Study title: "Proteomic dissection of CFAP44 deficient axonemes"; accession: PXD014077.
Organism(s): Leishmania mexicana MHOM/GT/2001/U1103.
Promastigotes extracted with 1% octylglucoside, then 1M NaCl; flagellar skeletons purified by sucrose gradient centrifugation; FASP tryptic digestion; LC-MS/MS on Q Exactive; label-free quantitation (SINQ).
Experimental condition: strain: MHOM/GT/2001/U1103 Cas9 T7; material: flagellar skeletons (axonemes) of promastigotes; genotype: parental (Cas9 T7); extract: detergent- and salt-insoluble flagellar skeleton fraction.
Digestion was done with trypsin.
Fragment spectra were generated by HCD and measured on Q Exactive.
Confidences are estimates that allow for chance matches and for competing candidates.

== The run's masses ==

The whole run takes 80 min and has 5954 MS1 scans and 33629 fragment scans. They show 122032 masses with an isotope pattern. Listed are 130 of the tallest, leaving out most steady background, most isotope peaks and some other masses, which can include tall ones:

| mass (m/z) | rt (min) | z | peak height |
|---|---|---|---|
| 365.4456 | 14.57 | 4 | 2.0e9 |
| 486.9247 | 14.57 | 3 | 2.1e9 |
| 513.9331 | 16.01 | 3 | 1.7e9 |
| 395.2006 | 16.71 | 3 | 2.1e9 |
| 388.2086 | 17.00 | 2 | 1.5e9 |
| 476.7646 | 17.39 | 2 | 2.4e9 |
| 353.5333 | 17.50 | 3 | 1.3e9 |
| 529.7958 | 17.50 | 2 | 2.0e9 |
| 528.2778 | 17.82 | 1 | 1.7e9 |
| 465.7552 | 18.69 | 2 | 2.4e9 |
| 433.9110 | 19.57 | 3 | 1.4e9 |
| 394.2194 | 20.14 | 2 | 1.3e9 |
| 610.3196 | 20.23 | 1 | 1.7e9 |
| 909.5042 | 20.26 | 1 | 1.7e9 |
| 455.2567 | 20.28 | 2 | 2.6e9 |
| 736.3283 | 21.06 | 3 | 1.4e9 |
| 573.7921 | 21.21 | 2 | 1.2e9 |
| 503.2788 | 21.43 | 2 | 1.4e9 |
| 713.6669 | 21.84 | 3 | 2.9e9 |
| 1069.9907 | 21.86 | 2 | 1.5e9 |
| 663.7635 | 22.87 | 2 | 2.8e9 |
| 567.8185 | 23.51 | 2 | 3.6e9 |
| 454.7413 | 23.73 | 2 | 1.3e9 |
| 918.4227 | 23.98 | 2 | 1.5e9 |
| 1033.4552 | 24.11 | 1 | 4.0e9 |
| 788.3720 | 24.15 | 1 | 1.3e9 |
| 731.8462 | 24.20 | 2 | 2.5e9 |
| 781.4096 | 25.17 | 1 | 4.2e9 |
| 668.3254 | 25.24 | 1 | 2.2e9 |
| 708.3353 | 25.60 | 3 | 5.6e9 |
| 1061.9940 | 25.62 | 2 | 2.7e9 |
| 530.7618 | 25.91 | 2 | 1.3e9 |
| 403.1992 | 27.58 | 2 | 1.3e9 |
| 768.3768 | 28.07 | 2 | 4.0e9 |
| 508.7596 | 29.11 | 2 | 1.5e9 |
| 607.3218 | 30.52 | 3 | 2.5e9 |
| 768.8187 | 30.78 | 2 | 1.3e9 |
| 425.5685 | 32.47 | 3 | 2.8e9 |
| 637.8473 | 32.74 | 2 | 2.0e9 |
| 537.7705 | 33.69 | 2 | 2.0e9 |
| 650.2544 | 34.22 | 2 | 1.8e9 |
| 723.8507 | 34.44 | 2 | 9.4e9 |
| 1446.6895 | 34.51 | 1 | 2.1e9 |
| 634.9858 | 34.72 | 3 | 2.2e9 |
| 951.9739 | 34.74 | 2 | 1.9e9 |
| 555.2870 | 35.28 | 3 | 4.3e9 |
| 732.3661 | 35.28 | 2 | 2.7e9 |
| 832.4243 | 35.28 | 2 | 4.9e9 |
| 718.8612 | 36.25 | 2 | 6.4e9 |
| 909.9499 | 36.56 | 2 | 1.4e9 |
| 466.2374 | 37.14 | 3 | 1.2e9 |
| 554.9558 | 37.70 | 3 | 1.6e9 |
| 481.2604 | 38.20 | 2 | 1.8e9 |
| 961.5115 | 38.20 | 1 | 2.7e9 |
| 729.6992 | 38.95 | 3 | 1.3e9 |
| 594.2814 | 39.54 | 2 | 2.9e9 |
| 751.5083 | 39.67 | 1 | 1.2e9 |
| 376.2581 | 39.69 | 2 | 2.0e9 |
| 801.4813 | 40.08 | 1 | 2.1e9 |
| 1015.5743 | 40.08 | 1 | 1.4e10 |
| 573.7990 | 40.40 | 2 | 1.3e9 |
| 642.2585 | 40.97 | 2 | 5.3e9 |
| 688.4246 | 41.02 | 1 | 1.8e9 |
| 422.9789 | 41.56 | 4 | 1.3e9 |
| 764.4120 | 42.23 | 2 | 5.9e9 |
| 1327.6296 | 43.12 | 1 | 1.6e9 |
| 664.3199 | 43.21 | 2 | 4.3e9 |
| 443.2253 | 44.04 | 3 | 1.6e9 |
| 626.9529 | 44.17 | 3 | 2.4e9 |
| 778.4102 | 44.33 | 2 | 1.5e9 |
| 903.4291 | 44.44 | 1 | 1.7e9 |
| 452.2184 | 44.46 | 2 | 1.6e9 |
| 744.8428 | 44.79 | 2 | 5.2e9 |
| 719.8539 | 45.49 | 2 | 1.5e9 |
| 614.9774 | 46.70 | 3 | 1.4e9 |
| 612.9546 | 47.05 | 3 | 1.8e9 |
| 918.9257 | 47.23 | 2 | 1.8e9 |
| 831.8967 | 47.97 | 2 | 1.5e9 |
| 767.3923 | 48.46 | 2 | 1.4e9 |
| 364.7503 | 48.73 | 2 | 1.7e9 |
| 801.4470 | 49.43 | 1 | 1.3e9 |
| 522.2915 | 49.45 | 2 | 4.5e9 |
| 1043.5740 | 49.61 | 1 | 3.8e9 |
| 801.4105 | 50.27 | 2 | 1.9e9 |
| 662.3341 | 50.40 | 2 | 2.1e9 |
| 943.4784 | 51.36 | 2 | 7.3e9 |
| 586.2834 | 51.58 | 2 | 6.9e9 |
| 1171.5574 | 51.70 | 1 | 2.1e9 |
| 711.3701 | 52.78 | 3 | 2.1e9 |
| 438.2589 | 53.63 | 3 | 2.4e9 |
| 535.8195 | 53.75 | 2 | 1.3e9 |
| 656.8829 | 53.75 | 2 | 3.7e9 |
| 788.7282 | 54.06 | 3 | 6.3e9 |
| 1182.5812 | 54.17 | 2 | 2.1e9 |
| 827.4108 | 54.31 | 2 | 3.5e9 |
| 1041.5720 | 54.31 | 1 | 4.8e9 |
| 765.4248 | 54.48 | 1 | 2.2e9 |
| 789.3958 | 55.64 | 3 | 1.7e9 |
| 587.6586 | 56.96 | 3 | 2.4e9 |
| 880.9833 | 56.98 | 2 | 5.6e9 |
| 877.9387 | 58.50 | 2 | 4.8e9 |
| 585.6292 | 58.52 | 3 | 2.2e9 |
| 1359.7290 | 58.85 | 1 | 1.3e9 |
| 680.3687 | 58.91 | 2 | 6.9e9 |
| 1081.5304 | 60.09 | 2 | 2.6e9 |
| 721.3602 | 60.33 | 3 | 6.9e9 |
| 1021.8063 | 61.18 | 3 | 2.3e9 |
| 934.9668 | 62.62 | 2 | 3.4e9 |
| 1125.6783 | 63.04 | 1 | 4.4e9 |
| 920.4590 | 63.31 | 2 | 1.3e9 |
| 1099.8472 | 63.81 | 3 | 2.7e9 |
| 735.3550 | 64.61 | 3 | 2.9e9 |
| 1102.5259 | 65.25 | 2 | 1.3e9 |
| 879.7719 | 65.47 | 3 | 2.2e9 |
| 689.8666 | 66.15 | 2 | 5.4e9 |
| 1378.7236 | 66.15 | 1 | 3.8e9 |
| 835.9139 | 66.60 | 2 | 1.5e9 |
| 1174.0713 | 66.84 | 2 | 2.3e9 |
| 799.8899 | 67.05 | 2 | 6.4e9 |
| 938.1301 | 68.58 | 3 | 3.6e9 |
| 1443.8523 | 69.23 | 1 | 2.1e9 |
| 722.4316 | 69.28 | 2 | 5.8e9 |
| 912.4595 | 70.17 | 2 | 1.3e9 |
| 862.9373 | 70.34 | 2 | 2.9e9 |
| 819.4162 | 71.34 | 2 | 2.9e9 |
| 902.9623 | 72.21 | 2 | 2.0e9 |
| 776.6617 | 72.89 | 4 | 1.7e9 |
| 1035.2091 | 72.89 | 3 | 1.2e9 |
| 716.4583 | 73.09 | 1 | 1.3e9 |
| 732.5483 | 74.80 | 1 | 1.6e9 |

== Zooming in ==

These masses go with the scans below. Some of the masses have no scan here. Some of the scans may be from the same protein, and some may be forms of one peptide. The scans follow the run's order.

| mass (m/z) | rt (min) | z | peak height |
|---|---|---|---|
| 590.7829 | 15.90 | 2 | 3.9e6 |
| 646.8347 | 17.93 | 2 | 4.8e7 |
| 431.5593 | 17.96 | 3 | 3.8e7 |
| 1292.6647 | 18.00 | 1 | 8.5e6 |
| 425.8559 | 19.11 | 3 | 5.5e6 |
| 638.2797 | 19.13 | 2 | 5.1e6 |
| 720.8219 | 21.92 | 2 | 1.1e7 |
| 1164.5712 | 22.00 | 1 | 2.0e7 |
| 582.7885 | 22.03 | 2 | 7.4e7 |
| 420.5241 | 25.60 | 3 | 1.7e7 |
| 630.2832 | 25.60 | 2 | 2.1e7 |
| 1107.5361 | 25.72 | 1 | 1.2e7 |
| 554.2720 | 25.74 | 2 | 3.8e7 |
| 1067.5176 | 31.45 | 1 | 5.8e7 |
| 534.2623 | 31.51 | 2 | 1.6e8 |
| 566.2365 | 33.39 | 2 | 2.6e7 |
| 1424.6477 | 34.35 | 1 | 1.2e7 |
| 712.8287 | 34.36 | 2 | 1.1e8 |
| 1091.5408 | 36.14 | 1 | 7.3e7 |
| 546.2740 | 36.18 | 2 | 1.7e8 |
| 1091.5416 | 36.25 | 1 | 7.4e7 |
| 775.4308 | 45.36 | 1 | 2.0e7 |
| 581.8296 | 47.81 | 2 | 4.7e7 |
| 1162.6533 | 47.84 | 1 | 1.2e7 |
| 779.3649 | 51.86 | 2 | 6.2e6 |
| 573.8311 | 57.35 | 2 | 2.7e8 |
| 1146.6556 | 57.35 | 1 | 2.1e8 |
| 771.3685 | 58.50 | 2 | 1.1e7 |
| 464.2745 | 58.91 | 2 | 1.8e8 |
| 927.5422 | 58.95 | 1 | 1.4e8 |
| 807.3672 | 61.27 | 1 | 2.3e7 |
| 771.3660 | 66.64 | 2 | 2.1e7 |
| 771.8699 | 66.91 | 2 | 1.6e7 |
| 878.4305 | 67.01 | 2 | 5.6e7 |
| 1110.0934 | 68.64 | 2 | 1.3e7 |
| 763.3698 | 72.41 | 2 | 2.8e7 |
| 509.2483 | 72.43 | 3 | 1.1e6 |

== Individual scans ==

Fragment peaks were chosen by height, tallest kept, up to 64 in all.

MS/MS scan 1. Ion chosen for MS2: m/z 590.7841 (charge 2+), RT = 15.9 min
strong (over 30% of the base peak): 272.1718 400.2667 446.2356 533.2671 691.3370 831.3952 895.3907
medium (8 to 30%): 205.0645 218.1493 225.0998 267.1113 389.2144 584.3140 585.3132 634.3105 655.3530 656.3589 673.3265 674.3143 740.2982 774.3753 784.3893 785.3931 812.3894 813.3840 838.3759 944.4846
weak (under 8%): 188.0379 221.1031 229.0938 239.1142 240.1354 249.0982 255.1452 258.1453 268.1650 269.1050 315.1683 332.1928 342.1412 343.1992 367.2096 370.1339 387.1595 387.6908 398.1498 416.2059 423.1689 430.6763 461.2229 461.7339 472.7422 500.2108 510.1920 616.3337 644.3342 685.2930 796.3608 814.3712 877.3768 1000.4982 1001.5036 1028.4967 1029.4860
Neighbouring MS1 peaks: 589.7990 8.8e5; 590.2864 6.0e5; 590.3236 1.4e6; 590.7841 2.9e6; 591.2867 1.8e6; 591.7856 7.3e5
First choice: TALGM[Oxidation]GTSGGNAK (confident)
Protein: Mitochondrial phosphate transporter (LMXM_34_4430, E9B6X2)
Ion assignments: 218.1493 y2 | 229.0938 internal GGN | 268.1650 b3-18 | 315.1683 y3-17 | 332.1928 y3 | 343.1992 b4 | 389.2144 y4 | 446.2356 y5 | 533.2671 y6 | 634.3105 y7 | 673.3265 y8-18 | 674.3143 y8-17 | 691.3370 y8 | 774.3753 y9-64 | 831.3952 y10-64 | 838.3759 y9 | 877.3768 y10-18 | 895.3907 y10 | 944.4846 y11-64

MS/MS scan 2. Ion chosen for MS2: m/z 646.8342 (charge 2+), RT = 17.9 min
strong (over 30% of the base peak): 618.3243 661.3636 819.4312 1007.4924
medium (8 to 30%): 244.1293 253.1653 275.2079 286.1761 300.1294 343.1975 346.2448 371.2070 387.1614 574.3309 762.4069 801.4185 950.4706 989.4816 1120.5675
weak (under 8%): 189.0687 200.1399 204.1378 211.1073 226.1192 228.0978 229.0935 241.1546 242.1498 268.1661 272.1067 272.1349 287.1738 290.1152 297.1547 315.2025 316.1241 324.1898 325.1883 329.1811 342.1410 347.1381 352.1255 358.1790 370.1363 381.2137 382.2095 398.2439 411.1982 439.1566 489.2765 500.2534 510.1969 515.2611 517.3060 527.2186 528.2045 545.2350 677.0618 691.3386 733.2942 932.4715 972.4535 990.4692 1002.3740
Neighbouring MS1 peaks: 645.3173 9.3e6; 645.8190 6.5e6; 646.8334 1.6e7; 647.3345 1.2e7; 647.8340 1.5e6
Compared with scan 1, the neutral mass is about 112.10 Da heavier. The peaks in common include scan 1's b4. Moved by the same mass: scan 1's y9 to 950.4706 (y10 here), y10 to 1007.4924 (y11 here).
First choice: TALGMGTSGGNAKK (confident)
Protein: Mitochondrial phosphate transporter (LMXM_34_4430, E9B6X2)
Ion assignments: 189.0687 internal GM | 200.1399 internal AK | 229.0935 internal GGN | 242.1498 internal ALG | 268.1661 b3-18 | 272.1067 internal MGT-18 | 275.2079 y2 | 286.1761 b3 | 290.1152 internal MGT | 300.1294 internal GGNA | 315.2025 a4 | 316.1241 internal SGGN | 325.1883 b4-18 | 343.1975 b4 | 346.2448 y3 | 347.1381 internal GMGT | 517.3060 y5 | 574.3309 y6 | 661.3636 y7 | 762.4069 y8 | 801.4185 y9-18 | 819.4312 y9 | 950.4706 y10 | 989.4816 y11-18 | 990.4692 y11-17 | 1007.4924 y11 | 1120.5675 y12

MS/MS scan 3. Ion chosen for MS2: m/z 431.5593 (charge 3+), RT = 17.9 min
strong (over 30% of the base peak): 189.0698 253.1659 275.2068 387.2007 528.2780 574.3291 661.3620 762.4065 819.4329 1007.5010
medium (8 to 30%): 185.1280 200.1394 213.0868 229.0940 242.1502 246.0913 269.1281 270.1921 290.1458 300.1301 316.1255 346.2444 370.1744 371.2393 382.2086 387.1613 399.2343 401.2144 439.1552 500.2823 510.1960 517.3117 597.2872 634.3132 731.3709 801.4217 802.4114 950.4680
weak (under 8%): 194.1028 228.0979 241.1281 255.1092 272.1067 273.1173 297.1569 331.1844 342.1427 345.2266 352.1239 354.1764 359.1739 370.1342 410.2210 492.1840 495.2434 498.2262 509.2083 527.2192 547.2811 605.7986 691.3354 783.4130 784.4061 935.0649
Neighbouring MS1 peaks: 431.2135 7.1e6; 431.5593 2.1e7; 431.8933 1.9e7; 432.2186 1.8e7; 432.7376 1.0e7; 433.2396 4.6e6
The same neutral mass as scan 2, at another charge and at about the same time. Shared peaks include scan 2's y3, y5, y6, y7, y8, y9, y10 and y11.
First choice: TALGMGTSGGNAKK (confident)
Protein: Mitochondrial phosphate transporter (LMXM_34_4430, E9B6X2)
Ion assignments: 185.1280 internal AL | 189.0698 internal GM | 200.1394 internal AK | 229.0940 internal GGN | 242.1502 internal ALG | 246.0913 internal GMG | 275.2068 y2 | 300.1301 internal GGNA | 316.1255 internal SGGN | 331.1844 y7^2 | 346.2444 y3 | 359.1739 internal LGMG | 401.2144 y9-18^2 | 410.2210 y9^2 | 495.2434 y11-18^2 | 500.2823 y5-17 | 517.3117 y5 | 574.3291 y6 | 661.3620 y7 | 762.4065 y8 | 801.4217 y9-18 | 802.4114 y9-17 | 819.4329 y9 | 950.4680 y10 | 1007.5010 y11

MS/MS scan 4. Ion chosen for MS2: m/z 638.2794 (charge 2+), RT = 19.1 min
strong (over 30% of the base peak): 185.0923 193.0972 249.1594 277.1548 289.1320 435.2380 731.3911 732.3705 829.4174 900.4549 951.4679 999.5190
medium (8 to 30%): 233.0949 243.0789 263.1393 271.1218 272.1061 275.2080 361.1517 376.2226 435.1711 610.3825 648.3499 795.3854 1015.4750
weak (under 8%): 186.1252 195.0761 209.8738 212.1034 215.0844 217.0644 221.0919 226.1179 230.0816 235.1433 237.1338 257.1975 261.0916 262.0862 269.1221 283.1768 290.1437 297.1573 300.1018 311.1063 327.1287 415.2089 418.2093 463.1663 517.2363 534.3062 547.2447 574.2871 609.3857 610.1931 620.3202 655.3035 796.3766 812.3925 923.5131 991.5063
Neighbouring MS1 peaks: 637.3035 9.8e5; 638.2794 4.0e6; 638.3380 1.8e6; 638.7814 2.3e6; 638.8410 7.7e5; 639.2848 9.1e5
First choice: EMGYM[Oxidation]NVC[Carbamidomethyl]KK (confident)
Protein: Mitochondrial phosphate transporter (LMXM_34_4430, E9B6X2)
Ion assignments: 233.0949 a2 | 243.0789 b2-18 | 257.1975 y2-18 | 261.0916 b2 | 275.2080 y2 | 300.1018 b3-18 | 361.1517 internal M[Oxidation]NV | 418.2093 y3-17 | 435.2380 y3 | 463.1663 b4-18 | 534.3062 y4 | 648.3499 y5 | 731.3911 y6-64 | 795.3854 y6 | 951.4679 y8-64 | 1015.4750 y8

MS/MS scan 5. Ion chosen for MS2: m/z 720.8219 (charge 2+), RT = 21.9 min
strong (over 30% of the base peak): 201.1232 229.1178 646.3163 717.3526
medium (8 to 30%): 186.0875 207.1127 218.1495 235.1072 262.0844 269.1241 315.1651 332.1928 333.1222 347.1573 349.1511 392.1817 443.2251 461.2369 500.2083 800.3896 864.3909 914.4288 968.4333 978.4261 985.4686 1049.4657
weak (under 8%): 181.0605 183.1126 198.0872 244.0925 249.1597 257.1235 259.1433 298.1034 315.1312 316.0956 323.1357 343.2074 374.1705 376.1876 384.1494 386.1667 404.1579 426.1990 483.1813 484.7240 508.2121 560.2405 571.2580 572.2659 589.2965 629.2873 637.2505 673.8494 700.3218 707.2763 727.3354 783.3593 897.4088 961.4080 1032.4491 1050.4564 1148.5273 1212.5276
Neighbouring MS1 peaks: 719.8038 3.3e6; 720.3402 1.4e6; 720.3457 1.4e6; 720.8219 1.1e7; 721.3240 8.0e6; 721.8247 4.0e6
First choice: DLYANM[Oxidation]AGQENAK (confident)
Protein: Mitochondrial phosphate transporter (LMXM_34_4430, E9B6X2)
Ion assignments: 186.0875 internal AN | 201.1232 a2 | 207.1127 internal YA-28 | 218.1495 y2 | 229.1178 b2 | 235.1072 internal YA | 244.0925 internal EN | 257.1235 internal AGQ | 262.0844 internal NM[Oxidation] | 315.1312 internal GQE | 315.1651 y3-17 | 332.1928 y3 | 333.1222 internal ANM[Oxidation] | 349.1511 internal YAN | 374.1705 b3-18 | 386.1667 internal AGQE | 392.1817 b3 | 404.1579 internal ANM[Oxidation]A | 443.2251 y4-18 | 461.2369 y4 | 560.2405 b5-17 | 572.2659 y5-17 | 589.2965 y5 | 629.2873 y6-17 | 646.3163 y6 | 700.3218 y7-17 | 707.2763 b6-17 | 717.3526 y7 | 800.3896 y8-64 | 864.3909 y8 | 914.4288 y9-64 | 961.4080 y9-17 | 978.4261 y9 | 985.4686 y10-64 | 1032.4491 y10-17 | 1049.4657 y10 | 1148.5273 y11-64 | 1212.5276 y11

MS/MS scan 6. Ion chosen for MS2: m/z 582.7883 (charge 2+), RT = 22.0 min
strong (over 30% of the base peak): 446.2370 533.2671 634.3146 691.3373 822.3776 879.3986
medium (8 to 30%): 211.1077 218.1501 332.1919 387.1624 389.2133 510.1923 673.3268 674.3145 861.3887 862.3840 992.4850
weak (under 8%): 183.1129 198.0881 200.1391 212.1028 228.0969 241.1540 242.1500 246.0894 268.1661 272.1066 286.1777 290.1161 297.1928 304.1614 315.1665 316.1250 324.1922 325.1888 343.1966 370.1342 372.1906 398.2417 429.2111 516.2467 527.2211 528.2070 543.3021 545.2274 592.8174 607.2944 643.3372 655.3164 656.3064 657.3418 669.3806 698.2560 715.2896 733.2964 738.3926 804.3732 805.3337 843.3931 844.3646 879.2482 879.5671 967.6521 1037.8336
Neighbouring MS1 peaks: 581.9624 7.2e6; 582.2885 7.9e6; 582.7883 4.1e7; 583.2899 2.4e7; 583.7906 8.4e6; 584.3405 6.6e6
Relative to scan 1, this peptide measures about 15.99 Da lighter. Shared peaks include scan 1's b4, y2, y3, y4, y5, y6, y7 and y8. Shifted by that mass: that scan's y9 to 822.3776, y10 to 879.3986.
First choice: TALGMGTSGGNAK (confident)
Protein: Mitochondrial phosphate transporter (LMXM_34_4430, E9B6X2)
Ion assignments: 200.1391 y2-18 | 218.1501 y2 | 242.1500 internal ALG | 246.0894 internal GMG | 268.1661 b3-18 | 272.1066 internal MGT-18 | 286.1777 b3 | 290.1161 internal MGT | 315.1665 y3-17 | 316.1250 internal SGGN | 325.1888 b4-18 | 332.1919 y3 | 343.1966 b4 | 372.1906 y4-17 | 389.2133 y4 | 429.2111 y5-17 | 446.2370 y5 | 516.2467 y6-17 | 533.2671 y6 | 634.3146 y7 | 673.3268 y8-18 | 674.3145 y8-17 | 691.3373 y8 | 804.3732 y9-18 | 822.3776 y9 | 861.3887 y10-18 | 879.3986 y10 | 992.4850 y11

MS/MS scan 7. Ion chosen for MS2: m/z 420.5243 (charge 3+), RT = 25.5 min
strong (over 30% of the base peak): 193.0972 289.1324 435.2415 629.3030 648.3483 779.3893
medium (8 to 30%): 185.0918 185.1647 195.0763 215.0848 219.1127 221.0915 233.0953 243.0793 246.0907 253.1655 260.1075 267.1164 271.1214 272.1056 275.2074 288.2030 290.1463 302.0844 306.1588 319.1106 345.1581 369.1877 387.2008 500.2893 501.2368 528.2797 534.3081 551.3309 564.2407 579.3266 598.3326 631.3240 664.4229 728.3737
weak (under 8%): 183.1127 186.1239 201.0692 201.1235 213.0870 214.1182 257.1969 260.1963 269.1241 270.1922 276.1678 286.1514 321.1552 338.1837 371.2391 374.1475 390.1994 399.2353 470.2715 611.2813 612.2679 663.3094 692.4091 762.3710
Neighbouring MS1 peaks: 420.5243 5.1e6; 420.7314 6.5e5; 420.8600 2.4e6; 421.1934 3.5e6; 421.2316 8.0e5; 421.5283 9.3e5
Against scan 4, the neutral mass is about 15.99 Da lighter. Shared peaks include that scan's y2, y3, y4 and y5. Shifted by that mass: scan 4's y6 to 779.3893.
First choice: EMGYMNVC[Carbamidomethyl]KK (confident)
Protein: Mitochondrial phosphate transporter (LMXM_34_4430, E9B6X2)
Ion assignments: 233.0953 a2 | 243.0793 b2-18 | 257.1969 y2-18 | 275.2074 y2 | 345.1581 internal MNV | 374.1475 internal NVC[Carbamidomethyl] | 390.1994 y6^2 | 435.2415 y3 | 534.3081 y4 | 631.3240 y5-17 | 648.3483 y5 | 762.3710 y6-17 | 779.3893 y6

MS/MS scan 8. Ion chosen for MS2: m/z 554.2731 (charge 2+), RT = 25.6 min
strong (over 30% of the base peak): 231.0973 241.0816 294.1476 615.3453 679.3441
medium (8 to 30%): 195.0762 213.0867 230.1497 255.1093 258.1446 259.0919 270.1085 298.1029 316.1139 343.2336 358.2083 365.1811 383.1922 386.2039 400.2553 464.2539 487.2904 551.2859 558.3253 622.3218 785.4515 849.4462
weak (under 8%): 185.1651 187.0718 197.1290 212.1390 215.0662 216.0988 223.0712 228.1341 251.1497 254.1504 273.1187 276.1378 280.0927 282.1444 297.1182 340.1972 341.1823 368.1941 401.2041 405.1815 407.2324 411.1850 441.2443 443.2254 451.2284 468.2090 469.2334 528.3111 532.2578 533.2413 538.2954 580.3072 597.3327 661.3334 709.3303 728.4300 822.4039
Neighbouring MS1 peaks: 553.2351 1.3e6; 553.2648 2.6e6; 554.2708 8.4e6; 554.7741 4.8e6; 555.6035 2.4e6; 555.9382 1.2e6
First choice: EEGIGASGLM[Oxidation]K (confident)
Protein: Mitochondrial phosphate transporter (LMXM_34_4430, E9B6X2)
Ion assignments: 187.0718 internal EG | 216.0988 internal GAS | 228.1341 internal GIG | 230.1497 y2-64 | 231.0973 a2 | 241.0816 b2-18 | 258.1446 internal SGL | 259.0919 b2 | 273.1187 internal GASG | 276.1378 y2-18 | 294.1476 y2 | 298.1029 b3-18 | 316.1139 b3 | 343.2336 y3-64 | 400.2553 y4-64 | 405.1815 internal SGLM[Oxidation] | 407.2324 y3 | 411.1850 b4-18 | 464.2539 y4 | 468.2090 b5-18 | 487.2904 y5-64 | 551.2859 y5 | 558.3253 y6-64 | 615.3453 y7-64 | 622.3218 y6 | 661.3334 y7-18 | 679.3441 y7 | 728.4300 y8-64 | 785.4515 y9-64 | 849.4462 y9

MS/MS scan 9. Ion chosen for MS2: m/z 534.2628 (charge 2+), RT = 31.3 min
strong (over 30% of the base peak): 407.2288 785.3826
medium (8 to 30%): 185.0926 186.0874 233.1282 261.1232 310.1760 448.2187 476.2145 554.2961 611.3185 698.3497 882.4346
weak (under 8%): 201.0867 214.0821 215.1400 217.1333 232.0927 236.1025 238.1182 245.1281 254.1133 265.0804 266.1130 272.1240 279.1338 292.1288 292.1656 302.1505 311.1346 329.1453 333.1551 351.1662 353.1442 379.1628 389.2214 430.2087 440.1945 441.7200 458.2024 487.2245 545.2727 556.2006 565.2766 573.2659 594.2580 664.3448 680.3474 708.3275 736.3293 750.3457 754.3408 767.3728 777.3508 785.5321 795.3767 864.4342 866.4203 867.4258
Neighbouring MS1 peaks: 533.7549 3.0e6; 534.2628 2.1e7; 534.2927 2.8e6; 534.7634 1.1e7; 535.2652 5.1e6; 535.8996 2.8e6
First choice: ANPSSGFPYK (confident)
Protein: Mitochondrial phosphate transporter (LMXM_34_4430, E9B6X2)
Ion assignments: 185.0926 internal PS | 186.0874 b2 | 214.0821 internal SSG-18 | 217.1333 internal FP-28 | 232.0927 internal SSG | 233.1282 internal PY-28 | 245.1281 internal FP | 254.1133 internal PSS-18 | 261.1232 internal PY | 266.1130 b3-17 | 272.1240 internal PSS | 292.1288 internal SGF | 292.1656 y2-18 | 302.1505 internal GFP | 310.1760 y2 | 329.1453 internal PSSG | 353.1442 b4-17 | 379.1628 internal SSGF | 389.2214 y3-18 | 407.2288 y3 | 441.7200 y8^2 | 476.2145 internal PSSGF | 554.2961 y4 | 573.2659 internal PSSGFP | 611.3185 y5 | 698.3497 y6 | 767.3728 y7-18 | 785.3826 y7 | 882.4346 y8

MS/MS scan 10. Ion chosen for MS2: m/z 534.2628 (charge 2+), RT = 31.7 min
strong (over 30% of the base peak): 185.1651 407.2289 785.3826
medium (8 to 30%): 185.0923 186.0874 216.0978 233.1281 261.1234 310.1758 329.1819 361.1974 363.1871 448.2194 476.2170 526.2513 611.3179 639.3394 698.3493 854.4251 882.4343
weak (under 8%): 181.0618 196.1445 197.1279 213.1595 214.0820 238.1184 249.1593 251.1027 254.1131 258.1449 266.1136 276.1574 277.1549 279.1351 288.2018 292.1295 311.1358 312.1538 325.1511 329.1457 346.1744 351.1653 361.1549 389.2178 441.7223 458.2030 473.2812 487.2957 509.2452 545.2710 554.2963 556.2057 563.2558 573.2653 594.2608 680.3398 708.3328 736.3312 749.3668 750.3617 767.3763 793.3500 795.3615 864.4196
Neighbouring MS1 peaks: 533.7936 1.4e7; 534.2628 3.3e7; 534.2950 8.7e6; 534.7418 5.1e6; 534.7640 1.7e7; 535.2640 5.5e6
Same precursor as scan 9 and at about the same time. Recurring here: scan 9's y2, y3, y4, y5, y6, y7, y8 and y8^2.
First choice: ANPSSGFPYK (confident)
Protein: Mitochondrial phosphate transporter (LMXM_34_4430, E9B6X2)
Ion assignments: 185.0923 internal PS | 186.0874 b2 | 233.1281 internal PY-28 | 261.1234 internal PY | 266.1136 b3-17 | 292.1295 internal SGF | 310.1758 y2 | 329.1457 internal PSSG | 389.2178 y3-18 | 407.2289 y3 | 441.7223 y8^2 | 476.2170 internal PSSGF | 554.2963 y4 | 573.2653 internal PSSGFP | 611.3179 y5 | 680.3398 y6-18 | 698.3493 y6 | 767.3763 y7-18 | 785.3826 y7 | 864.4196 y8-18 | 882.4343 y8

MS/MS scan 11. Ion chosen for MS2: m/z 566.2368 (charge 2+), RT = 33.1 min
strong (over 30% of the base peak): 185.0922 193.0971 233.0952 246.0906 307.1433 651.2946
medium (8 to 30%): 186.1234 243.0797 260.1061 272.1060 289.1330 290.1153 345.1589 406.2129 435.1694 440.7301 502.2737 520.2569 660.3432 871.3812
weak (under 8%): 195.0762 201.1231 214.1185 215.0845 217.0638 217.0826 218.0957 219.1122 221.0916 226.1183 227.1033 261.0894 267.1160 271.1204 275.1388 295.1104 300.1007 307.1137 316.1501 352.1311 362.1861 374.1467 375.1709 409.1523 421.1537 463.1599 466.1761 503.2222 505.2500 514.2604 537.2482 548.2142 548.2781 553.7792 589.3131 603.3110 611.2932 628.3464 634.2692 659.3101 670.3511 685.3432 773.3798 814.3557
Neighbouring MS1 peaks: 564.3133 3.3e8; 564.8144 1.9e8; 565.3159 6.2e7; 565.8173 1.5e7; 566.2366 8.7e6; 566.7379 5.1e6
Relative to scan 7, this peptide measures about 128.09 Da lighter. Moved by the same mass: scan 7's y3 to 307.1433 (y2 here), y4 to 406.2129 (y3 here), y5 to 520.2569 (y4 here), y6 to 651.2946 (y5 here).
First choice: EMGYMNVC[Carbamidomethyl]K (confident)
Protein: Mitochondrial phosphate transporter (LMXM_34_4430, E9B6X2)
Ion assignments: 186.1234 internal NV-28 | 193.0971 internal GY-28 | 214.1185 internal NV | 218.0957 internal MN-28 | 221.0916 internal GY | 233.0952 a2 | 243.0797 b2-18 | 246.0906 internal MN | 260.1061 internal VC[Carbamidomethyl] | 261.0894 b2 | 267.1160 internal YM-28 | 289.1330 y2-18 | 290.1153 a3 | 295.1104 internal YM | 300.1007 b3-18 | 307.1433 y2 | 345.1589 internal MNV | 352.1311 internal MGY | 374.1467 internal NVC[Carbamidomethyl] | 406.2129 y3 | 409.1523 internal YMN | 463.1599 b4-18 | 466.1761 internal GYMN | 503.2222 y4-17 | 520.2569 y4 | 634.2692 y5-17 | 651.2946 y5 | 814.3557 y6 | 871.3812 y7

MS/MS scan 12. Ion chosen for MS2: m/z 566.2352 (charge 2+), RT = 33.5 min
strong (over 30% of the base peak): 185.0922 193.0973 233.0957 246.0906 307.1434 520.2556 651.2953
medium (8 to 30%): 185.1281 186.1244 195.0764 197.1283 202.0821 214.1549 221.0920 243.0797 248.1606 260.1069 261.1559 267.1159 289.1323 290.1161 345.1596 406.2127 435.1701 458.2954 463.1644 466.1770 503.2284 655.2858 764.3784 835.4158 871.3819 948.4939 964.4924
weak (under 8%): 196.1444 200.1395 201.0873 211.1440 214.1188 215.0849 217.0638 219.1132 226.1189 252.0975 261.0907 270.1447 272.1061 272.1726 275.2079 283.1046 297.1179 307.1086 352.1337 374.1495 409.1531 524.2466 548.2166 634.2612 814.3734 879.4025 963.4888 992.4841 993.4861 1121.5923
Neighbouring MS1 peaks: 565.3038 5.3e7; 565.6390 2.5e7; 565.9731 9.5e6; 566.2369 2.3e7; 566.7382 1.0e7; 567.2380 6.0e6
The same precursor as scan 11 and at about the same time. Shared peaks include scan 11's b2, y2, y3, y4, y5 and y7.
First choice: EMGYMNVC[Carbamidomethyl]K (confident)
Protein: Mitochondrial phosphate transporter (LMXM_34_4430, E9B6X2)
Ion assignments: 233.0957 a2 | 243.0797 b2-18 | 261.0907 b2 | 289.1323 y2-18 | 290.1161 a3 | 307.1434 y2 | 345.1596 internal MNV | 352.1337 internal MGY | 374.1495 internal NVC[Carbamidomethyl] | 406.2127 y3 | 409.1531 internal YMN | 463.1644 b4-18 | 466.1770 internal GYMN | 503.2284 y4-17 | 520.2556 y4 | 651.2953 y5 | 871.3819 y7

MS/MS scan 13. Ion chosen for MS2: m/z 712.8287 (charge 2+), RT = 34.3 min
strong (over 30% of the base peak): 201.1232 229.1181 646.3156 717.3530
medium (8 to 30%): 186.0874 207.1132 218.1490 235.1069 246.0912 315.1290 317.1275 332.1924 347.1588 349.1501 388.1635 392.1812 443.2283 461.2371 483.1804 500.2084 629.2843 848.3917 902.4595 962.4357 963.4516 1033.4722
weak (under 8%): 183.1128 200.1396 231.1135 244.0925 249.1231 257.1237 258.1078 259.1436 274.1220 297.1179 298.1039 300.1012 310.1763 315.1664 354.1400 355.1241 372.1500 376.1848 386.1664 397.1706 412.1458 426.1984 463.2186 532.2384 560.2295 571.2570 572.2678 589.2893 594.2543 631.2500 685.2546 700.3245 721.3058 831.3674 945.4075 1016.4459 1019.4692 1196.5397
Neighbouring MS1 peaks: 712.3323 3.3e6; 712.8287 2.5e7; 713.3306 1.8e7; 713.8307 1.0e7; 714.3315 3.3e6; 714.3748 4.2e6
Against scan 5, this peptide measures about 15.99 Da lighter. The peaks in common include scan 5's b2, b3, y2, y3, y4, y5, y6 and y7. Moved by the same mass: that scan's y8 to 848.3917, y9 to 962.4357, y10 to 1033.4722, y11 to 1196.5397.
First choice: DLYANMAGQENAK (confident)
Protein: Mitochondrial phosphate transporter (LMXM_34_4430, E9B6X2)
Ion assignments: 186.0874 internal AN | 200.1396 y2-18 | 201.1232 a2 | 207.1132 internal YA-28 | 218.1490 y2 | 229.1181 b2 | 235.1069 internal YA | 244.0925 internal EN | 246.0912 internal NM | 257.1237 internal AGQ | 258.1078 internal QE | 297.1179 internal GQE-18 | 315.1290 internal GQE | 315.1664 y3-17 | 317.1275 internal ANM | 332.1924 y3 | 349.1501 internal YAN | 354.1400 internal QEN-18 | 372.1500 internal QEN | 386.1664 internal AGQE | 388.1635 internal ANMA | 392.1812 b3 | 443.2283 y4-18 | 461.2371 y4 | 463.2186 b4 | 560.2295 b5-17 | 572.2678 y5-17 | 589.2893 y5 | 629.2843 y6-17 | 646.3156 y6 | 700.3245 y7-17 | 717.3530 y7 | 831.3674 y8-17 | 848.3917 y8 | 945.4075 y9-17 | 962.4357 y9 | 1016.4459 y10-17 | 1033.4722 y10 | 1196.5397 y11

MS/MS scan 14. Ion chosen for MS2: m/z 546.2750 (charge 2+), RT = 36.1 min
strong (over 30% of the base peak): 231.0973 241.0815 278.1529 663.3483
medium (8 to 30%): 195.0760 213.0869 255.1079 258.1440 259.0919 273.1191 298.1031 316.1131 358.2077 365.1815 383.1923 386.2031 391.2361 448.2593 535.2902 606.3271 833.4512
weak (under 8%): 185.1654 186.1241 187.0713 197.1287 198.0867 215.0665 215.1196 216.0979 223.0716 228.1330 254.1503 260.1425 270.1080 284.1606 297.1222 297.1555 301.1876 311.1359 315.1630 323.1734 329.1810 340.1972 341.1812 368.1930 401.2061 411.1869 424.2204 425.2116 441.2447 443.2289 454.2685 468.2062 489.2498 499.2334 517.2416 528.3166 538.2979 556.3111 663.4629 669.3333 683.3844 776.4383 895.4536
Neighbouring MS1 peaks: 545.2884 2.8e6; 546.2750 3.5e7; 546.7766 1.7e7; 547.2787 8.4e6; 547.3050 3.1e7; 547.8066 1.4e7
Against scan 8, this peptide measures about 16.00 Da lighter. The peaks in common include that scan's b2 and b3. Shifted by that mass: that scan's y2 to 278.1529, y3 to 391.2361, y4 to 448.2593, y5 to 535.2902, y6 to 606.3271.
First choice: EEGIGASGLMK (confident)
Protein: Mitochondrial phosphate transporter (LMXM_34_4430, E9B6X2)
Ion assignments: 187.0713 internal EG | 198.0867 internal GAS-18 | 216.0979 internal GAS | 228.1330 internal GIG | 231.0973 a2 | 241.0815 b2-18 | 258.1440 internal SGL | 259.0919 b2 | 260.1425 y2-18 | 273.1191 internal GASG | 278.1529 y2 | 298.1031 b3-18 | 316.1131 b3 | 323.1734 y7-18^2 | 329.1810 internal IGAS | 391.2361 y3 | 411.1869 b4-18 | 448.2593 y4 | 468.2062 b5-18 | 535.2902 y5 | 606.3271 y6 | 663.3483 y7 | 776.4383 y8 | 833.4512 y9

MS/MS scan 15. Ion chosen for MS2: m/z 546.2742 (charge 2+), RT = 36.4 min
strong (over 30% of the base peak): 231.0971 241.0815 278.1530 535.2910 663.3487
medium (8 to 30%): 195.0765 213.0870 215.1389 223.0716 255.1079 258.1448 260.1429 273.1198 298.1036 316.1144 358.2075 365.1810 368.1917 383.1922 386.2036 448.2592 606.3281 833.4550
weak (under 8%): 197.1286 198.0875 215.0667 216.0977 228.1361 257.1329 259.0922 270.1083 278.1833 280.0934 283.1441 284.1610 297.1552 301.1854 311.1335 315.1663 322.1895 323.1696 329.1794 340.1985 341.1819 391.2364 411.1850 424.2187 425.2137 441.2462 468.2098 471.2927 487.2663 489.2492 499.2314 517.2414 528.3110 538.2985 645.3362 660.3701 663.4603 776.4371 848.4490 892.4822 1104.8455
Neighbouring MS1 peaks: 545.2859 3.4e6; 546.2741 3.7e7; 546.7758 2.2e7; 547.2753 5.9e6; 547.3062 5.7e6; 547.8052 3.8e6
Same precursor as scan 14 and at about the same time. The peaks in common include scan 14's y2, y3, y4, y5, y6, y7, y8 and y9.
First choice: EEGIGASGLMK (confident)
Protein: Mitochondrial phosphate transporter (LMXM_34_4430, E9B6X2)
Ion assignments: 198.0875 internal GAS-18 | 216.0977 internal GAS | 228.1361 internal GIG | 231.0971 a2 | 241.0815 b2-18 | 258.1448 internal SGL | 259.0922 b2 | 260.1429 y2-18 | 273.1198 internal GASG | 278.1530 y2 | 298.1036 b3-18 | 316.1144 b3 | 323.1696 y7-18^2 | 329.1794 internal IGAS | 391.2364 y3 | 411.1850 b4-18 | 448.2592 y4 | 468.2098 b5-18 | 535.2910 y5 | 606.3281 y6 | 645.3362 y7-18 | 663.3487 y7 | 776.4371 y8 | 833.4550 y9

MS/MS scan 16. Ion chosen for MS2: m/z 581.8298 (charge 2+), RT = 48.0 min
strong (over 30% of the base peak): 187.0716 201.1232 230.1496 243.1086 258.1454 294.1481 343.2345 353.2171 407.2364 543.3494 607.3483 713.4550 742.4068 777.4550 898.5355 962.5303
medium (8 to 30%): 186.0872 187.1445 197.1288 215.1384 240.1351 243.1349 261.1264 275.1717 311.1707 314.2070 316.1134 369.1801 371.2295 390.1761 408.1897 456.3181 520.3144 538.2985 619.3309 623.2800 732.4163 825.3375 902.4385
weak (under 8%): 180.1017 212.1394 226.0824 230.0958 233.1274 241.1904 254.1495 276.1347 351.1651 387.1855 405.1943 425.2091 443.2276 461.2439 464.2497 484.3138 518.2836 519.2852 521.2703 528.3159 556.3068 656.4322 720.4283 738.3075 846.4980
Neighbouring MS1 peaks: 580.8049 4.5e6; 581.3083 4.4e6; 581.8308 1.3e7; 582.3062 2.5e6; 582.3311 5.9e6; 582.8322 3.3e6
First choice: SLGQGISLIM[Oxidation]K (confident)
Protein: Mitochondrial phosphate transporter (LMXM_34_4430, E9B6X2)
Ion assignments: 201.1232 b2 | 230.1496 a3 | 240.1351 b3-18 | 243.1086 internal GQG | 258.1454 b3 | 294.1481 y2 | 314.2070 internal ISL | 343.2345 y3-64 | 369.1801 b4-17 | 371.2295 internal GISL | 407.2364 y3 | 425.2091 b5-18 | 443.2276 b5 | 456.3181 y4-64 | 461.2439 internal SLIM[Oxidation] | 520.3144 y4 | 528.3159 a6 | 538.2985 b6-18 | 543.3494 y5-64 | 556.3068 b6 | 607.3483 y5 | 656.4322 y6-64 | 713.4550 y7-64 | 720.4283 y6 | 777.4550 y7 | 898.5355 y9-64 | 962.5303 y9

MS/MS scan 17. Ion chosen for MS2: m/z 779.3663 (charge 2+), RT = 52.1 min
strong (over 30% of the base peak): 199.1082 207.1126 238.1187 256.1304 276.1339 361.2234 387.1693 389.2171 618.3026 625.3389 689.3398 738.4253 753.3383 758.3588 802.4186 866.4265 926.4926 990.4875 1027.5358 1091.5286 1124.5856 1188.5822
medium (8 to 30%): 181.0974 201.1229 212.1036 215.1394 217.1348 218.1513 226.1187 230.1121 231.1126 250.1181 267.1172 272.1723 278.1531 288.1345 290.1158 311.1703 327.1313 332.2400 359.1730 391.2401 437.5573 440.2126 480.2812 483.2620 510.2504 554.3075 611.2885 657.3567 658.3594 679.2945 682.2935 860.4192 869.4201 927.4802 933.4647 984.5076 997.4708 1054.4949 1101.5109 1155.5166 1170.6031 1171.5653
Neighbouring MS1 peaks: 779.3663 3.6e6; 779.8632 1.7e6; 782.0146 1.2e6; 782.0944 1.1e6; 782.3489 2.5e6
First choice: GTFPTGMLAAM[Oxidation]AAM[Oxidation]R (probable)
Protein: Mitochondrial phosphate transporter (LMXM_34_4430, E9B6X2)
Ion assignments: 278.1531 a3 | 288.1345 b3-18 | 618.3026 y6-64 | 682.2935 y6 | 689.3398 y7-64 | 753.3383 y7 | 866.4265 y8 | 933.4647 y9-64 | 990.4875 y10-64 | 997.4708 y9 | 1054.4949 y10 | 1155.5166 y11 | 1188.5822 y12-64

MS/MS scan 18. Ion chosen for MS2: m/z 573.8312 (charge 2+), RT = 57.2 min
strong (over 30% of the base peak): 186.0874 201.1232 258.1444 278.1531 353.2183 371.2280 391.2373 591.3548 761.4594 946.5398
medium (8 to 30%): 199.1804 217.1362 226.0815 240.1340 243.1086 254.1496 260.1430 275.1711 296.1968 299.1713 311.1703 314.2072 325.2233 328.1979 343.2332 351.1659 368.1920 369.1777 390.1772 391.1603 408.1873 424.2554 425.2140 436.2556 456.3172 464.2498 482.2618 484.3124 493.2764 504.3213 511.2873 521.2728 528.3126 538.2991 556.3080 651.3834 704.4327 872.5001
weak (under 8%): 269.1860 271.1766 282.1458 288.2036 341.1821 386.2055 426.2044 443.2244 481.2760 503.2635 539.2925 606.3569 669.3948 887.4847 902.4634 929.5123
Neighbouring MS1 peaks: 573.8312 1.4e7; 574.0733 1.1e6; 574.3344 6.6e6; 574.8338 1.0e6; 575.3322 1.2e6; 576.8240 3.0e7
Against scan 16, this peptide measures about 16.00 Da lighter. The peaks in common include that scan's b2, b3, b5 and b6. Moved by the same mass: that scan's y2 to 278.1531, y3 to 391.2373, y4 to 504.3213, y5 to 591.3548, y6 to 704.4327.
First choice: SLGQGISLIMK (confident)
Protein: Mitochondrial phosphate transporter (LMXM_34_4430, E9B6X2)
Ion assignments: 186.0874 internal GQ | 201.1232 b2 | 240.1340 b3-18 | 243.1086 internal GQG | 258.1444 b3 | 260.1430 y2-18 | 278.1531 y2 | 296.1968 internal ISL-18 | 299.1713 internal LGQ | 314.2072 internal ISL | 368.1920 b4-18 | 369.1777 b4-17 | 371.2280 internal GISL | 386.2055 b4 | 391.2373 y3 | 425.2140 b5-18 | 436.2556 y8-18^2 | 443.2244 b5 | 504.3213 y4 | 528.3126 a6 | 538.2991 b6-18 | 556.3080 b6 | 591.3548 y5 | 704.4327 y6 | 761.4594 y7 | 929.5123 y9-17 | 946.5398 y9

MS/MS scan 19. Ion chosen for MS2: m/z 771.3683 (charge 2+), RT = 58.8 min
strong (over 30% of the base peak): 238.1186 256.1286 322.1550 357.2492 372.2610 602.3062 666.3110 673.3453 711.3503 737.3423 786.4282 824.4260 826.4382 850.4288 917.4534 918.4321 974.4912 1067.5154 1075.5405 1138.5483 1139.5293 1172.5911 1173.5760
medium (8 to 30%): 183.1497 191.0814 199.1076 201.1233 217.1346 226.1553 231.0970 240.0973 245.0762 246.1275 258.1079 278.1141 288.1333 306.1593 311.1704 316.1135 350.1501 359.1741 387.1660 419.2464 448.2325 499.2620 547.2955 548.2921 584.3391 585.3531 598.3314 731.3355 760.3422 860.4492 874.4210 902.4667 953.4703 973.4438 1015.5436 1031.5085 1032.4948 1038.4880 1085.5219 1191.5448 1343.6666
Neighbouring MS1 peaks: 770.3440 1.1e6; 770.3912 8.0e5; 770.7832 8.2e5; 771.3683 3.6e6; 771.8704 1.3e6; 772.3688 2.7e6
Compared with scan 17, this peptide measures about 16.00 Da lighter. Moved by the same mass: scan 17's y6 to 666.3110, y7 to 737.3423, y8 to 850.4288, y10 to 1038.4880, y11 to 1139.5293.
First choice: GTFPTGMLAAM[Oxidation]AAMR (probable)
Protein: Mitochondrial phosphate transporter (LMXM_34_4430, E9B6X2)
Ion assignments: 288.1333 b3-18 | 306.1593 y2 | 448.2325 y4 | 602.3062 y6-64 | 666.3110 y6 | 673.3453 y7-64 | 737.3423 y7 | 786.4282 y8-64 | 850.4288 y8 | 974.4912 y10-64 | 1038.4880 y10 | 1075.5405 y11-64 | 1139.5293 y11 | 1172.5911 y12-64

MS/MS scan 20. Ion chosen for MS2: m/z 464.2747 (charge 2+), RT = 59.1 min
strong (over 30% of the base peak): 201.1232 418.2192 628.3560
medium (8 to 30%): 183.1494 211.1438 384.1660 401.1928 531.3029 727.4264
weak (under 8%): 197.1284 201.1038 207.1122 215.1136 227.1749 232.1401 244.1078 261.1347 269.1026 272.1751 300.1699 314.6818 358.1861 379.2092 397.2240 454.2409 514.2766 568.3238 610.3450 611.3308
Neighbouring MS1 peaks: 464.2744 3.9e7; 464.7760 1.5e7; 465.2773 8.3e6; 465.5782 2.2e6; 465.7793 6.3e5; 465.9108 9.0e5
First choice: SLVPLWGR (confident)
Protein: Mitochondrial phosphate transporter (LMXM_34_4430, E9B6X2)
Ion assignments: 183.1494 internal PL-28 | 197.1284 internal VP | 201.1232 b2 | 211.1438 internal PL | 215.1136 y2-17 | 232.1401 y2 | 244.1078 internal WG | 272.1751 internal LW-28 | 300.1699 internal LW | 314.6818 y5^2 | 397.2240 internal PLW | 401.1928 y3-17 | 418.2192 y3 | 454.2409 internal PLWG | 514.2766 y4-17 | 531.3029 y4 | 611.3308 y5-17 | 628.3560 y5 | 727.4264 y6

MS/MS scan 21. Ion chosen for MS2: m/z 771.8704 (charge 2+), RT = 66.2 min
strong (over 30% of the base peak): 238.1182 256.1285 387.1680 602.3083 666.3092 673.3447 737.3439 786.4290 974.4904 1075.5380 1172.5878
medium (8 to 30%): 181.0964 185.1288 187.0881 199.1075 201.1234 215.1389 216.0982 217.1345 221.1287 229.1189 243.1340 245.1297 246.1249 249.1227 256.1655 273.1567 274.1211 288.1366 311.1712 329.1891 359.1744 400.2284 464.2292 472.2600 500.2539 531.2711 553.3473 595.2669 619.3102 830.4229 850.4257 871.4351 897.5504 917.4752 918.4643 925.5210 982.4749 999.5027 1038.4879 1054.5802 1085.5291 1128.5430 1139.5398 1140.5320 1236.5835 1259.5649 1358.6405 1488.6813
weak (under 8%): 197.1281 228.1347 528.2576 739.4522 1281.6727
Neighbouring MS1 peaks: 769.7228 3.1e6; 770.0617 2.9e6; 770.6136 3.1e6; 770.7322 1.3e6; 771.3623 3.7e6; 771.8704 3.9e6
First choice: GTFPTGMLAAMAAM[Oxidation]R picked at isotope +1 (probable)
Protein: Mitochondrial phosphate transporter (LMXM_34_4430, E9B6X2)
Ion assignments: 288.1366 b3-18 | 400.2284 y4-64 | 464.2292 y4 | 531.2711 y5-64 | 595.2669 y5 | 602.3083 y6-64 | 666.3092 y6 | 673.3447 y7-64 | 737.3439 y7 | 786.4290 y8-64 | 850.4257 y8 | 917.4752 y9-64 | 974.4904 y10-64 | 1038.4879 y10 | 1075.5380 y11-64 | 1139.5398 y11 | 1172.5878 y12-64 | 1236.5835 y12

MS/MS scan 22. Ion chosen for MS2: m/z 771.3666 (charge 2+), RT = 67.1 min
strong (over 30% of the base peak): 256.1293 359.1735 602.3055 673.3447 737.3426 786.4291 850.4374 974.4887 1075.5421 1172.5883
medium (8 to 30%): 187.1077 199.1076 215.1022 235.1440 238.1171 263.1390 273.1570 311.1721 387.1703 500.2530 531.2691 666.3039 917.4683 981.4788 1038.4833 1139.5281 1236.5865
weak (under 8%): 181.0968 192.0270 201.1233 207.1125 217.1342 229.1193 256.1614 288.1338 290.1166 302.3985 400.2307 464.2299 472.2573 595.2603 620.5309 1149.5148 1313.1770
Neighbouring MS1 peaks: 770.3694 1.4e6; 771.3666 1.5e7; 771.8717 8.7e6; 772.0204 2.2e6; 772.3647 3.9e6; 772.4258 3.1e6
Same precursor as scan 19, but 8 min later. A modification may sit on another residue here, which would move the fragments between the two sites. Recurring here: scan 19's y6, y7, y8, y10 and y11.
First choice: GTFPTGMLAAMAAM[Oxidation]R (probable); alternatively GTFPTGMLAAM[Oxidation]AAMR (unlikely)
Localization is not certain.
Protein: Mitochondrial phosphate transporter (LMXM_34_4430, E9B6X2)
Ion assignments (best match): 238.1171 internal PTG-18 | 256.1293 internal PTG | 288.1338 b3-18 | 290.1166 internal TGM | 387.1703 internal PTGM | 400.2307 y4-64 | 464.2299 y4 | 500.2530 internal PTGML | 531.2691 y5-64 | 595.2603 y5 | 602.3055 y6-64 | 666.3039 y6 | 673.3447 y7-64 | 737.3426 y7 | 786.4291 y8-64 | 850.4374 y8 | 917.4683 y9-64 | 974.4887 y10-64 | 981.4788 y9 | 1038.4833 y10 | 1075.5421 y11-64 | 1139.5281 y11 | 1172.5883 y12-64 | 1236.5865 y12

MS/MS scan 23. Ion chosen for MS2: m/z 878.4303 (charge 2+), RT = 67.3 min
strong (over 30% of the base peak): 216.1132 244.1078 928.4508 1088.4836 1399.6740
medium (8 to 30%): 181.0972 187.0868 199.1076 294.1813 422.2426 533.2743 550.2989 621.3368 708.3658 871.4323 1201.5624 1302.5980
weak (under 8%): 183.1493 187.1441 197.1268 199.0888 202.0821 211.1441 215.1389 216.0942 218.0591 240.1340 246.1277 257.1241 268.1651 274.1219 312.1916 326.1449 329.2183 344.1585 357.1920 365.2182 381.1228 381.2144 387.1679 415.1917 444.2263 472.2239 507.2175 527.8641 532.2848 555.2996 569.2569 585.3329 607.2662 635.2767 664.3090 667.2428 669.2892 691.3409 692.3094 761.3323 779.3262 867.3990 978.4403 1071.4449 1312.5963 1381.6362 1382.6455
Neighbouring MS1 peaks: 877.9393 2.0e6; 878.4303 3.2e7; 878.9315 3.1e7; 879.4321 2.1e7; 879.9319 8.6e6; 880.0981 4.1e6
First choice: GWLPTLC[Carbamidomethyl]GYSAQGAFK (confident)
Protein: Mitochondrial phosphate transporter (LMXM_34_4430, E9B6X2)
Ion assignments: 181.0972 internal PT-18 | 183.1493 internal LP-28 | 187.1441 internal TL-28 | 197.1268 internal TL-18 | 199.1076 internal PT | 211.1441 internal LP | 215.1389 internal TL | 216.1132 a2 | 218.0591 internal C[Carbamidomethyl]G | 244.1078 b2 | 246.1277 internal LC[Carbamidomethyl]-28 | 257.1241 internal AQG | 274.1219 internal LC[Carbamidomethyl] | 294.1813 y2 | 312.1916 internal LPT | 344.1585 internal SAQG | 357.1920 b3 | 365.2182 y3 | 381.1228 internal C[Carbamidomethyl]GY | 422.2426 y4 | 472.2239 internal PTLC[Carbamidomethyl] | 533.2743 y5-17 | 550.2989 y5 | 555.2996 b5 | 621.3368 y6 | 691.3409 y7-17 | 692.3094 internal PTLC[Carbamidomethyl]GY | 708.3658 y7 | 871.4323 y8 | 928.4508 y9 | 1071.4449 y10-17 | 1088.4836 y10 | 1201.5624 y11 | 1382.6455 y13-17 | 1399.6740 y13

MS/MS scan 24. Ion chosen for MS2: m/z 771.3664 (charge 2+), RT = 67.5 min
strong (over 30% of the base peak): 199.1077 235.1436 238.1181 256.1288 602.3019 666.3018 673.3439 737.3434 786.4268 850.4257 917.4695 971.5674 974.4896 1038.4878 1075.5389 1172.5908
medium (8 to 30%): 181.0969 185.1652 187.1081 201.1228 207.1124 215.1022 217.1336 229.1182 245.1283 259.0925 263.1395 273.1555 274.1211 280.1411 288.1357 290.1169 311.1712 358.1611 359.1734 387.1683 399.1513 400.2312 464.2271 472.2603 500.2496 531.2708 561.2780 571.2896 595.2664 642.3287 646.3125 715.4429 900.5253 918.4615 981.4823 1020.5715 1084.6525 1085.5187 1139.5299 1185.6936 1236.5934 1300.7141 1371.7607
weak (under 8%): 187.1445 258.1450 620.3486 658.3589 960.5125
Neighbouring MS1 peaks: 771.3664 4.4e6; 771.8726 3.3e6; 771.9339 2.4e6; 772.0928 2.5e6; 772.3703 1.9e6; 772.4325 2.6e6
Same precursor as scan 22 and at about the same time. Shared peaks include scan 22's y5, y6, y7, y8, y9, y10, y11 and y12.
First choice: GTFPTGMLAAMAAM[Oxidation]R (probable)
Protein: Mitochondrial phosphate transporter (LMXM_34_4430, E9B6X2)
Ion assignments: 288.1357 b3-18 | 400.2312 y4-64 | 464.2271 y4 | 531.2708 y5-64 | 561.2780 b6 | 595.2664 y5 | 666.3018 y6 | 673.3439 y7-64 | 737.3434 y7 | 786.4268 y8-64 | 850.4257 y8 | 917.4695 y9-64 | 974.4896 y10-64 | 981.4823 y9 | 1038.4878 y10 | 1075.5389 y11-64 | 1139.5299 y11 | 1172.5908 y12-64 | 1236.5934 y12

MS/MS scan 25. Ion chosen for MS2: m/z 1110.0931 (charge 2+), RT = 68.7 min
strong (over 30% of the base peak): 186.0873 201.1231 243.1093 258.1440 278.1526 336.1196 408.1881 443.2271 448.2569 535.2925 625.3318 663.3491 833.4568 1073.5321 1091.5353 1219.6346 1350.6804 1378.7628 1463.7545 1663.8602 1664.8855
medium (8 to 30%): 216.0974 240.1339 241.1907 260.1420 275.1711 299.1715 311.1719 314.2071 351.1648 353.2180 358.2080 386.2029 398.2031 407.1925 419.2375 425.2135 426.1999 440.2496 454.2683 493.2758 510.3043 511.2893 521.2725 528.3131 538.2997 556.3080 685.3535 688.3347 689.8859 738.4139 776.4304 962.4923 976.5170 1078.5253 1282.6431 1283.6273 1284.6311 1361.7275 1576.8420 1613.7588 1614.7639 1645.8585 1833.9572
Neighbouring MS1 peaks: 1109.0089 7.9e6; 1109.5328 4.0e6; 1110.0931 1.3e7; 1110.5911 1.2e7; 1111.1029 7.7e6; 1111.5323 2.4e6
Relative to scan 18, the neutral mass is about 1072.52 Da heavier. Shared peaks include scan 18's b2, b3, b4, b5, b6 and y2. Moved by the same mass: that scan's y3 to 1463.7545 (y14 here), y4 to 1576.8420 (y15 here), y5 to 1663.8602 (y16 here), y7 to 1833.9572 (y18 here).
First choice: SLGQGISLIMKEEGIGASGLMK (confident)
Protein: Mitochondrial phosphate transporter (LMXM_34_4430, E9B6X2)
Ion assignments: 186.0873 internal GQ | 201.1231 b2 | 216.0974 internal GAS | 240.1339 b3-18 | 243.1093 internal GQG | 258.1440 b3 | 260.1420 y2-18 | 278.1526 y2 | 299.1715 internal LGQ | 314.2071 internal ISL | 358.2080 a4 | 386.2029 b4 | 425.2135 b5-18 | 426.1999 b5-17 | 443.2271 b5 | 448.2569 y4 | 528.3131 a6 | 535.2925 y5 | 538.2997 b6-18 | 556.3080 b6 | 625.3318 b7-18 | 663.3491 y7 | 685.3535 b13-17^2 | 738.4139 b8-18 | 776.4304 y8 | 833.4568 y9 | 962.4923 y10 | 1073.5321 y11-18 | 1091.5353 y11 | 1219.6346 y12 | 1350.6804 y13 | 1463.7545 y14 | 1576.8420 y15 | 1645.8585 y16-18 | 1663.8602 y16 | 1833.9572 y18

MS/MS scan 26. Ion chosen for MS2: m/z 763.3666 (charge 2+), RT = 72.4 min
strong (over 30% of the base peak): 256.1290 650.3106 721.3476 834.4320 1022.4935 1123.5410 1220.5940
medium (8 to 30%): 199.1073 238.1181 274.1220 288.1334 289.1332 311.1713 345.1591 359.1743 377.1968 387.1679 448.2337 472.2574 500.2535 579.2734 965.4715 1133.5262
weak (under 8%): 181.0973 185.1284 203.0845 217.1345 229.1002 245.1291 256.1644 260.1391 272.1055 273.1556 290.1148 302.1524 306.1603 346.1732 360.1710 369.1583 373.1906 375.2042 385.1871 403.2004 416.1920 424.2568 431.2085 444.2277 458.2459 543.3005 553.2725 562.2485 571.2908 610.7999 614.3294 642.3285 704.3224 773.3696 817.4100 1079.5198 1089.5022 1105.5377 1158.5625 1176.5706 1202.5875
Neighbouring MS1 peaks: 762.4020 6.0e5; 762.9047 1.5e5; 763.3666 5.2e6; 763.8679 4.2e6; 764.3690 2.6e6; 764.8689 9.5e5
Relative to scan 24, this peptide measures about 16.00 Da lighter. Moved by the same mass: scan 24's y4 to 448.2337, y5 to 579.2734, y6 to 650.3106, y7 to 721.3476, y8 to 834.4320.
First choice: GTFPTGMLAAMAAMR (probable)
Protein: Mitochondrial phosphate transporter (LMXM_34_4430, E9B6X2)
Ion assignments: 181.0973 internal PT-18 | 185.1284 internal LA | 199.1073 internal PT | 203.0845 internal AM | 217.1345 internal FP-28 | 238.1181 internal PTG-18 | 245.1291 internal FP | 256.1290 internal PTG | 256.1644 internal LAA | 272.1055 internal TGM-18 | 274.1220 internal AAM | 288.1334 b3-18 | 289.1332 y2-17 | 290.1148 internal TGM | 302.1524 internal GML | 306.1603 y2 | 345.1591 internal AAMA | 346.1732 internal TFP | 360.1710 y3-17 | 373.1906 internal GMLA | 375.2042 a4 | 377.1968 y3 | 385.1871 b4-18 | 387.1679 internal PTGM | 403.2004 b4 | 431.2085 y4-17 | 448.2337 y4 | 500.2535 internal PTGML | 553.2725 y11-18^2 | 562.2485 y5-17 | 571.2908 internal PTGMLA | 579.2734 y5 | 610.7999 y12^2 | 650.3106 y6 | 704.3224 y7-17 | 721.3476 y7 | 817.4100 y8-17 | 834.4320 y8 | 965.4715 y9 | 1022.4935 y10 | 1105.5377 y11-18 | 1123.5410 y11

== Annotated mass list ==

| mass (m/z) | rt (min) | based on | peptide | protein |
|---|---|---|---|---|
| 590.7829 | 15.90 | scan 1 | TALGM[Oxidation]GTSGGNAK | Mitochondrial phosphate transporter (E9B6X2) |
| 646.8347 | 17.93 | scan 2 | TALGMGTSGGNAKK | Mitochondrial phosphate transporter (E9B6X2) |
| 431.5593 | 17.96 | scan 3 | TALGMGTSGGNAKK | Mitochondrial phosphate transporter (E9B6X2) |
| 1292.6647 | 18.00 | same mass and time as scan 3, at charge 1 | TALGMGTSGGNAKK | Mitochondrial phosphate transporter (E9B6X2) |
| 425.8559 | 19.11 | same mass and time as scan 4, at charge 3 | EMGYM[Oxidation]NVC[Carbamidomethyl]KK | Mitochondrial phosphate transporter (E9B6X2) |
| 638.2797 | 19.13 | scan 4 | EMGYM[Oxidation]NVC[Carbamidomethyl]KK | Mitochondrial phosphate transporter (E9B6X2) |
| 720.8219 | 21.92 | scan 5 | DLYANM[Oxidation]AGQENAK | Mitochondrial phosphate transporter (E9B6X2) |
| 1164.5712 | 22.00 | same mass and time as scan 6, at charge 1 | TALGMGTSGGNAK | Mitochondrial phosphate transporter (E9B6X2) |
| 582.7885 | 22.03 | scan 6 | TALGMGTSGGNAK | Mitochondrial phosphate transporter (E9B6X2) |
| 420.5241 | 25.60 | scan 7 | EMGYMNVC[Carbamidomethyl]KK | Mitochondrial phosphate transporter (E9B6X2) |
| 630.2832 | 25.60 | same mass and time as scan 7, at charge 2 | EMGYMNVC[Carbamidomethyl]KK | Mitochondrial phosphate transporter (E9B6X2) |
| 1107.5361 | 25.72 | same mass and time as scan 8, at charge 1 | EEGIGASGLM[Oxidation]K | Mitochondrial phosphate transporter (E9B6X2) |
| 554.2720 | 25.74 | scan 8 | EEGIGASGLM[Oxidation]K | Mitochondrial phosphate transporter (E9B6X2) |
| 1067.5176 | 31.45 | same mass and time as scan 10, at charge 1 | ANPSSGFPYK | Mitochondrial phosphate transporter (E9B6X2) |
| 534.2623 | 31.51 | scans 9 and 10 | ANPSSGFPYK | Mitochondrial phosphate transporter (E9B6X2) |
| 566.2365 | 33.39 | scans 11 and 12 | EMGYMNVC[Carbamidomethyl]K | Mitochondrial phosphate transporter (E9B6X2) |
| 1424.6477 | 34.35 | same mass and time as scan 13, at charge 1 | DLYANMAGQENAK | Mitochondrial phosphate transporter (E9B6X2) |
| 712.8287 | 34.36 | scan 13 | DLYANMAGQENAK | Mitochondrial phosphate transporter (E9B6X2) |
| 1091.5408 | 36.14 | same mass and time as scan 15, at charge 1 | EEGIGASGLMK | Mitochondrial phosphate transporter (E9B6X2) |
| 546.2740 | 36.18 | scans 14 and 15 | EEGIGASGLMK | Mitochondrial phosphate transporter (E9B6X2) |
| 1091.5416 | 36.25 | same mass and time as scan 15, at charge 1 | EEGIGASGLMK | Mitochondrial phosphate transporter (E9B6X2) |
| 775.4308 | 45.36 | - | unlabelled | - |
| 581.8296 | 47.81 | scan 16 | SLGQGISLIM[Oxidation]K | Mitochondrial phosphate transporter (E9B6X2) |
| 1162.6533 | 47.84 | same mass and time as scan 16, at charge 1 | SLGQGISLIM[Oxidation]K | Mitochondrial phosphate transporter (E9B6X2) |
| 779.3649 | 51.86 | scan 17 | GTFPTGMLAAM[Oxidation]AAM[Oxidation]R | Mitochondrial phosphate transporter (E9B6X2) |
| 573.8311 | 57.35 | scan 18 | SLGQGISLIMK | Mitochondrial phosphate transporter (E9B6X2) |
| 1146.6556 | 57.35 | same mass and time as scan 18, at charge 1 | SLGQGISLIMK | Mitochondrial phosphate transporter (E9B6X2) |
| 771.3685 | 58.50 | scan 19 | GTFPTGMLAAM[Oxidation]AAMR | Mitochondrial phosphate transporter (E9B6X2) |
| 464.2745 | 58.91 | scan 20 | SLVPLWGR | Mitochondrial phosphate transporter (E9B6X2) |
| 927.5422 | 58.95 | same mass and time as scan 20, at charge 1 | SLVPLWGR | Mitochondrial phosphate transporter (E9B6X2) |
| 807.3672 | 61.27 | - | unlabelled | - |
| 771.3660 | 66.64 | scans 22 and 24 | GTFPTGMLAAMAAM[Oxidation]R | Mitochondrial phosphate transporter (E9B6X2) |
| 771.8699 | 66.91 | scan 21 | GTFPTGMLAAMAAM[Oxidation]R picked at isotope +1 | Mitochondrial phosphate transporter (E9B6X2) |
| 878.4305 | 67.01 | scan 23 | GWLPTLC[Carbamidomethyl]GYSAQGAFK | Mitochondrial phosphate transporter (E9B6X2) |
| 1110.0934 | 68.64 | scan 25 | SLGQGISLIMKEEGIGASGLMK | Mitochondrial phosphate transporter (E9B6X2) |
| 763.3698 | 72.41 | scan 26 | GTFPTGMLAAMAAMR | Mitochondrial phosphate transporter (E9B6X2) |
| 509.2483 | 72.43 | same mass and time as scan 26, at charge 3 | GTFPTGMLAAMAAMR | Mitochondrial phosphate transporter (E9B6X2) |

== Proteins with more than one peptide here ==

- Scans 1, 2, 3, 4, 5, 6, 7, 8, 9, 10, 11, 12, 13, 14, 15, 16, 17, 18, 19, 20, 21, 22, 23, 24, 25 and 26: 12 peptides of Mitochondrial phosphate transporter (LMXM_34_4430, E9B6X2). These scans cover residues 61-98, 107-119, 157-189, 270-279 and 304-317 of its 317 residues.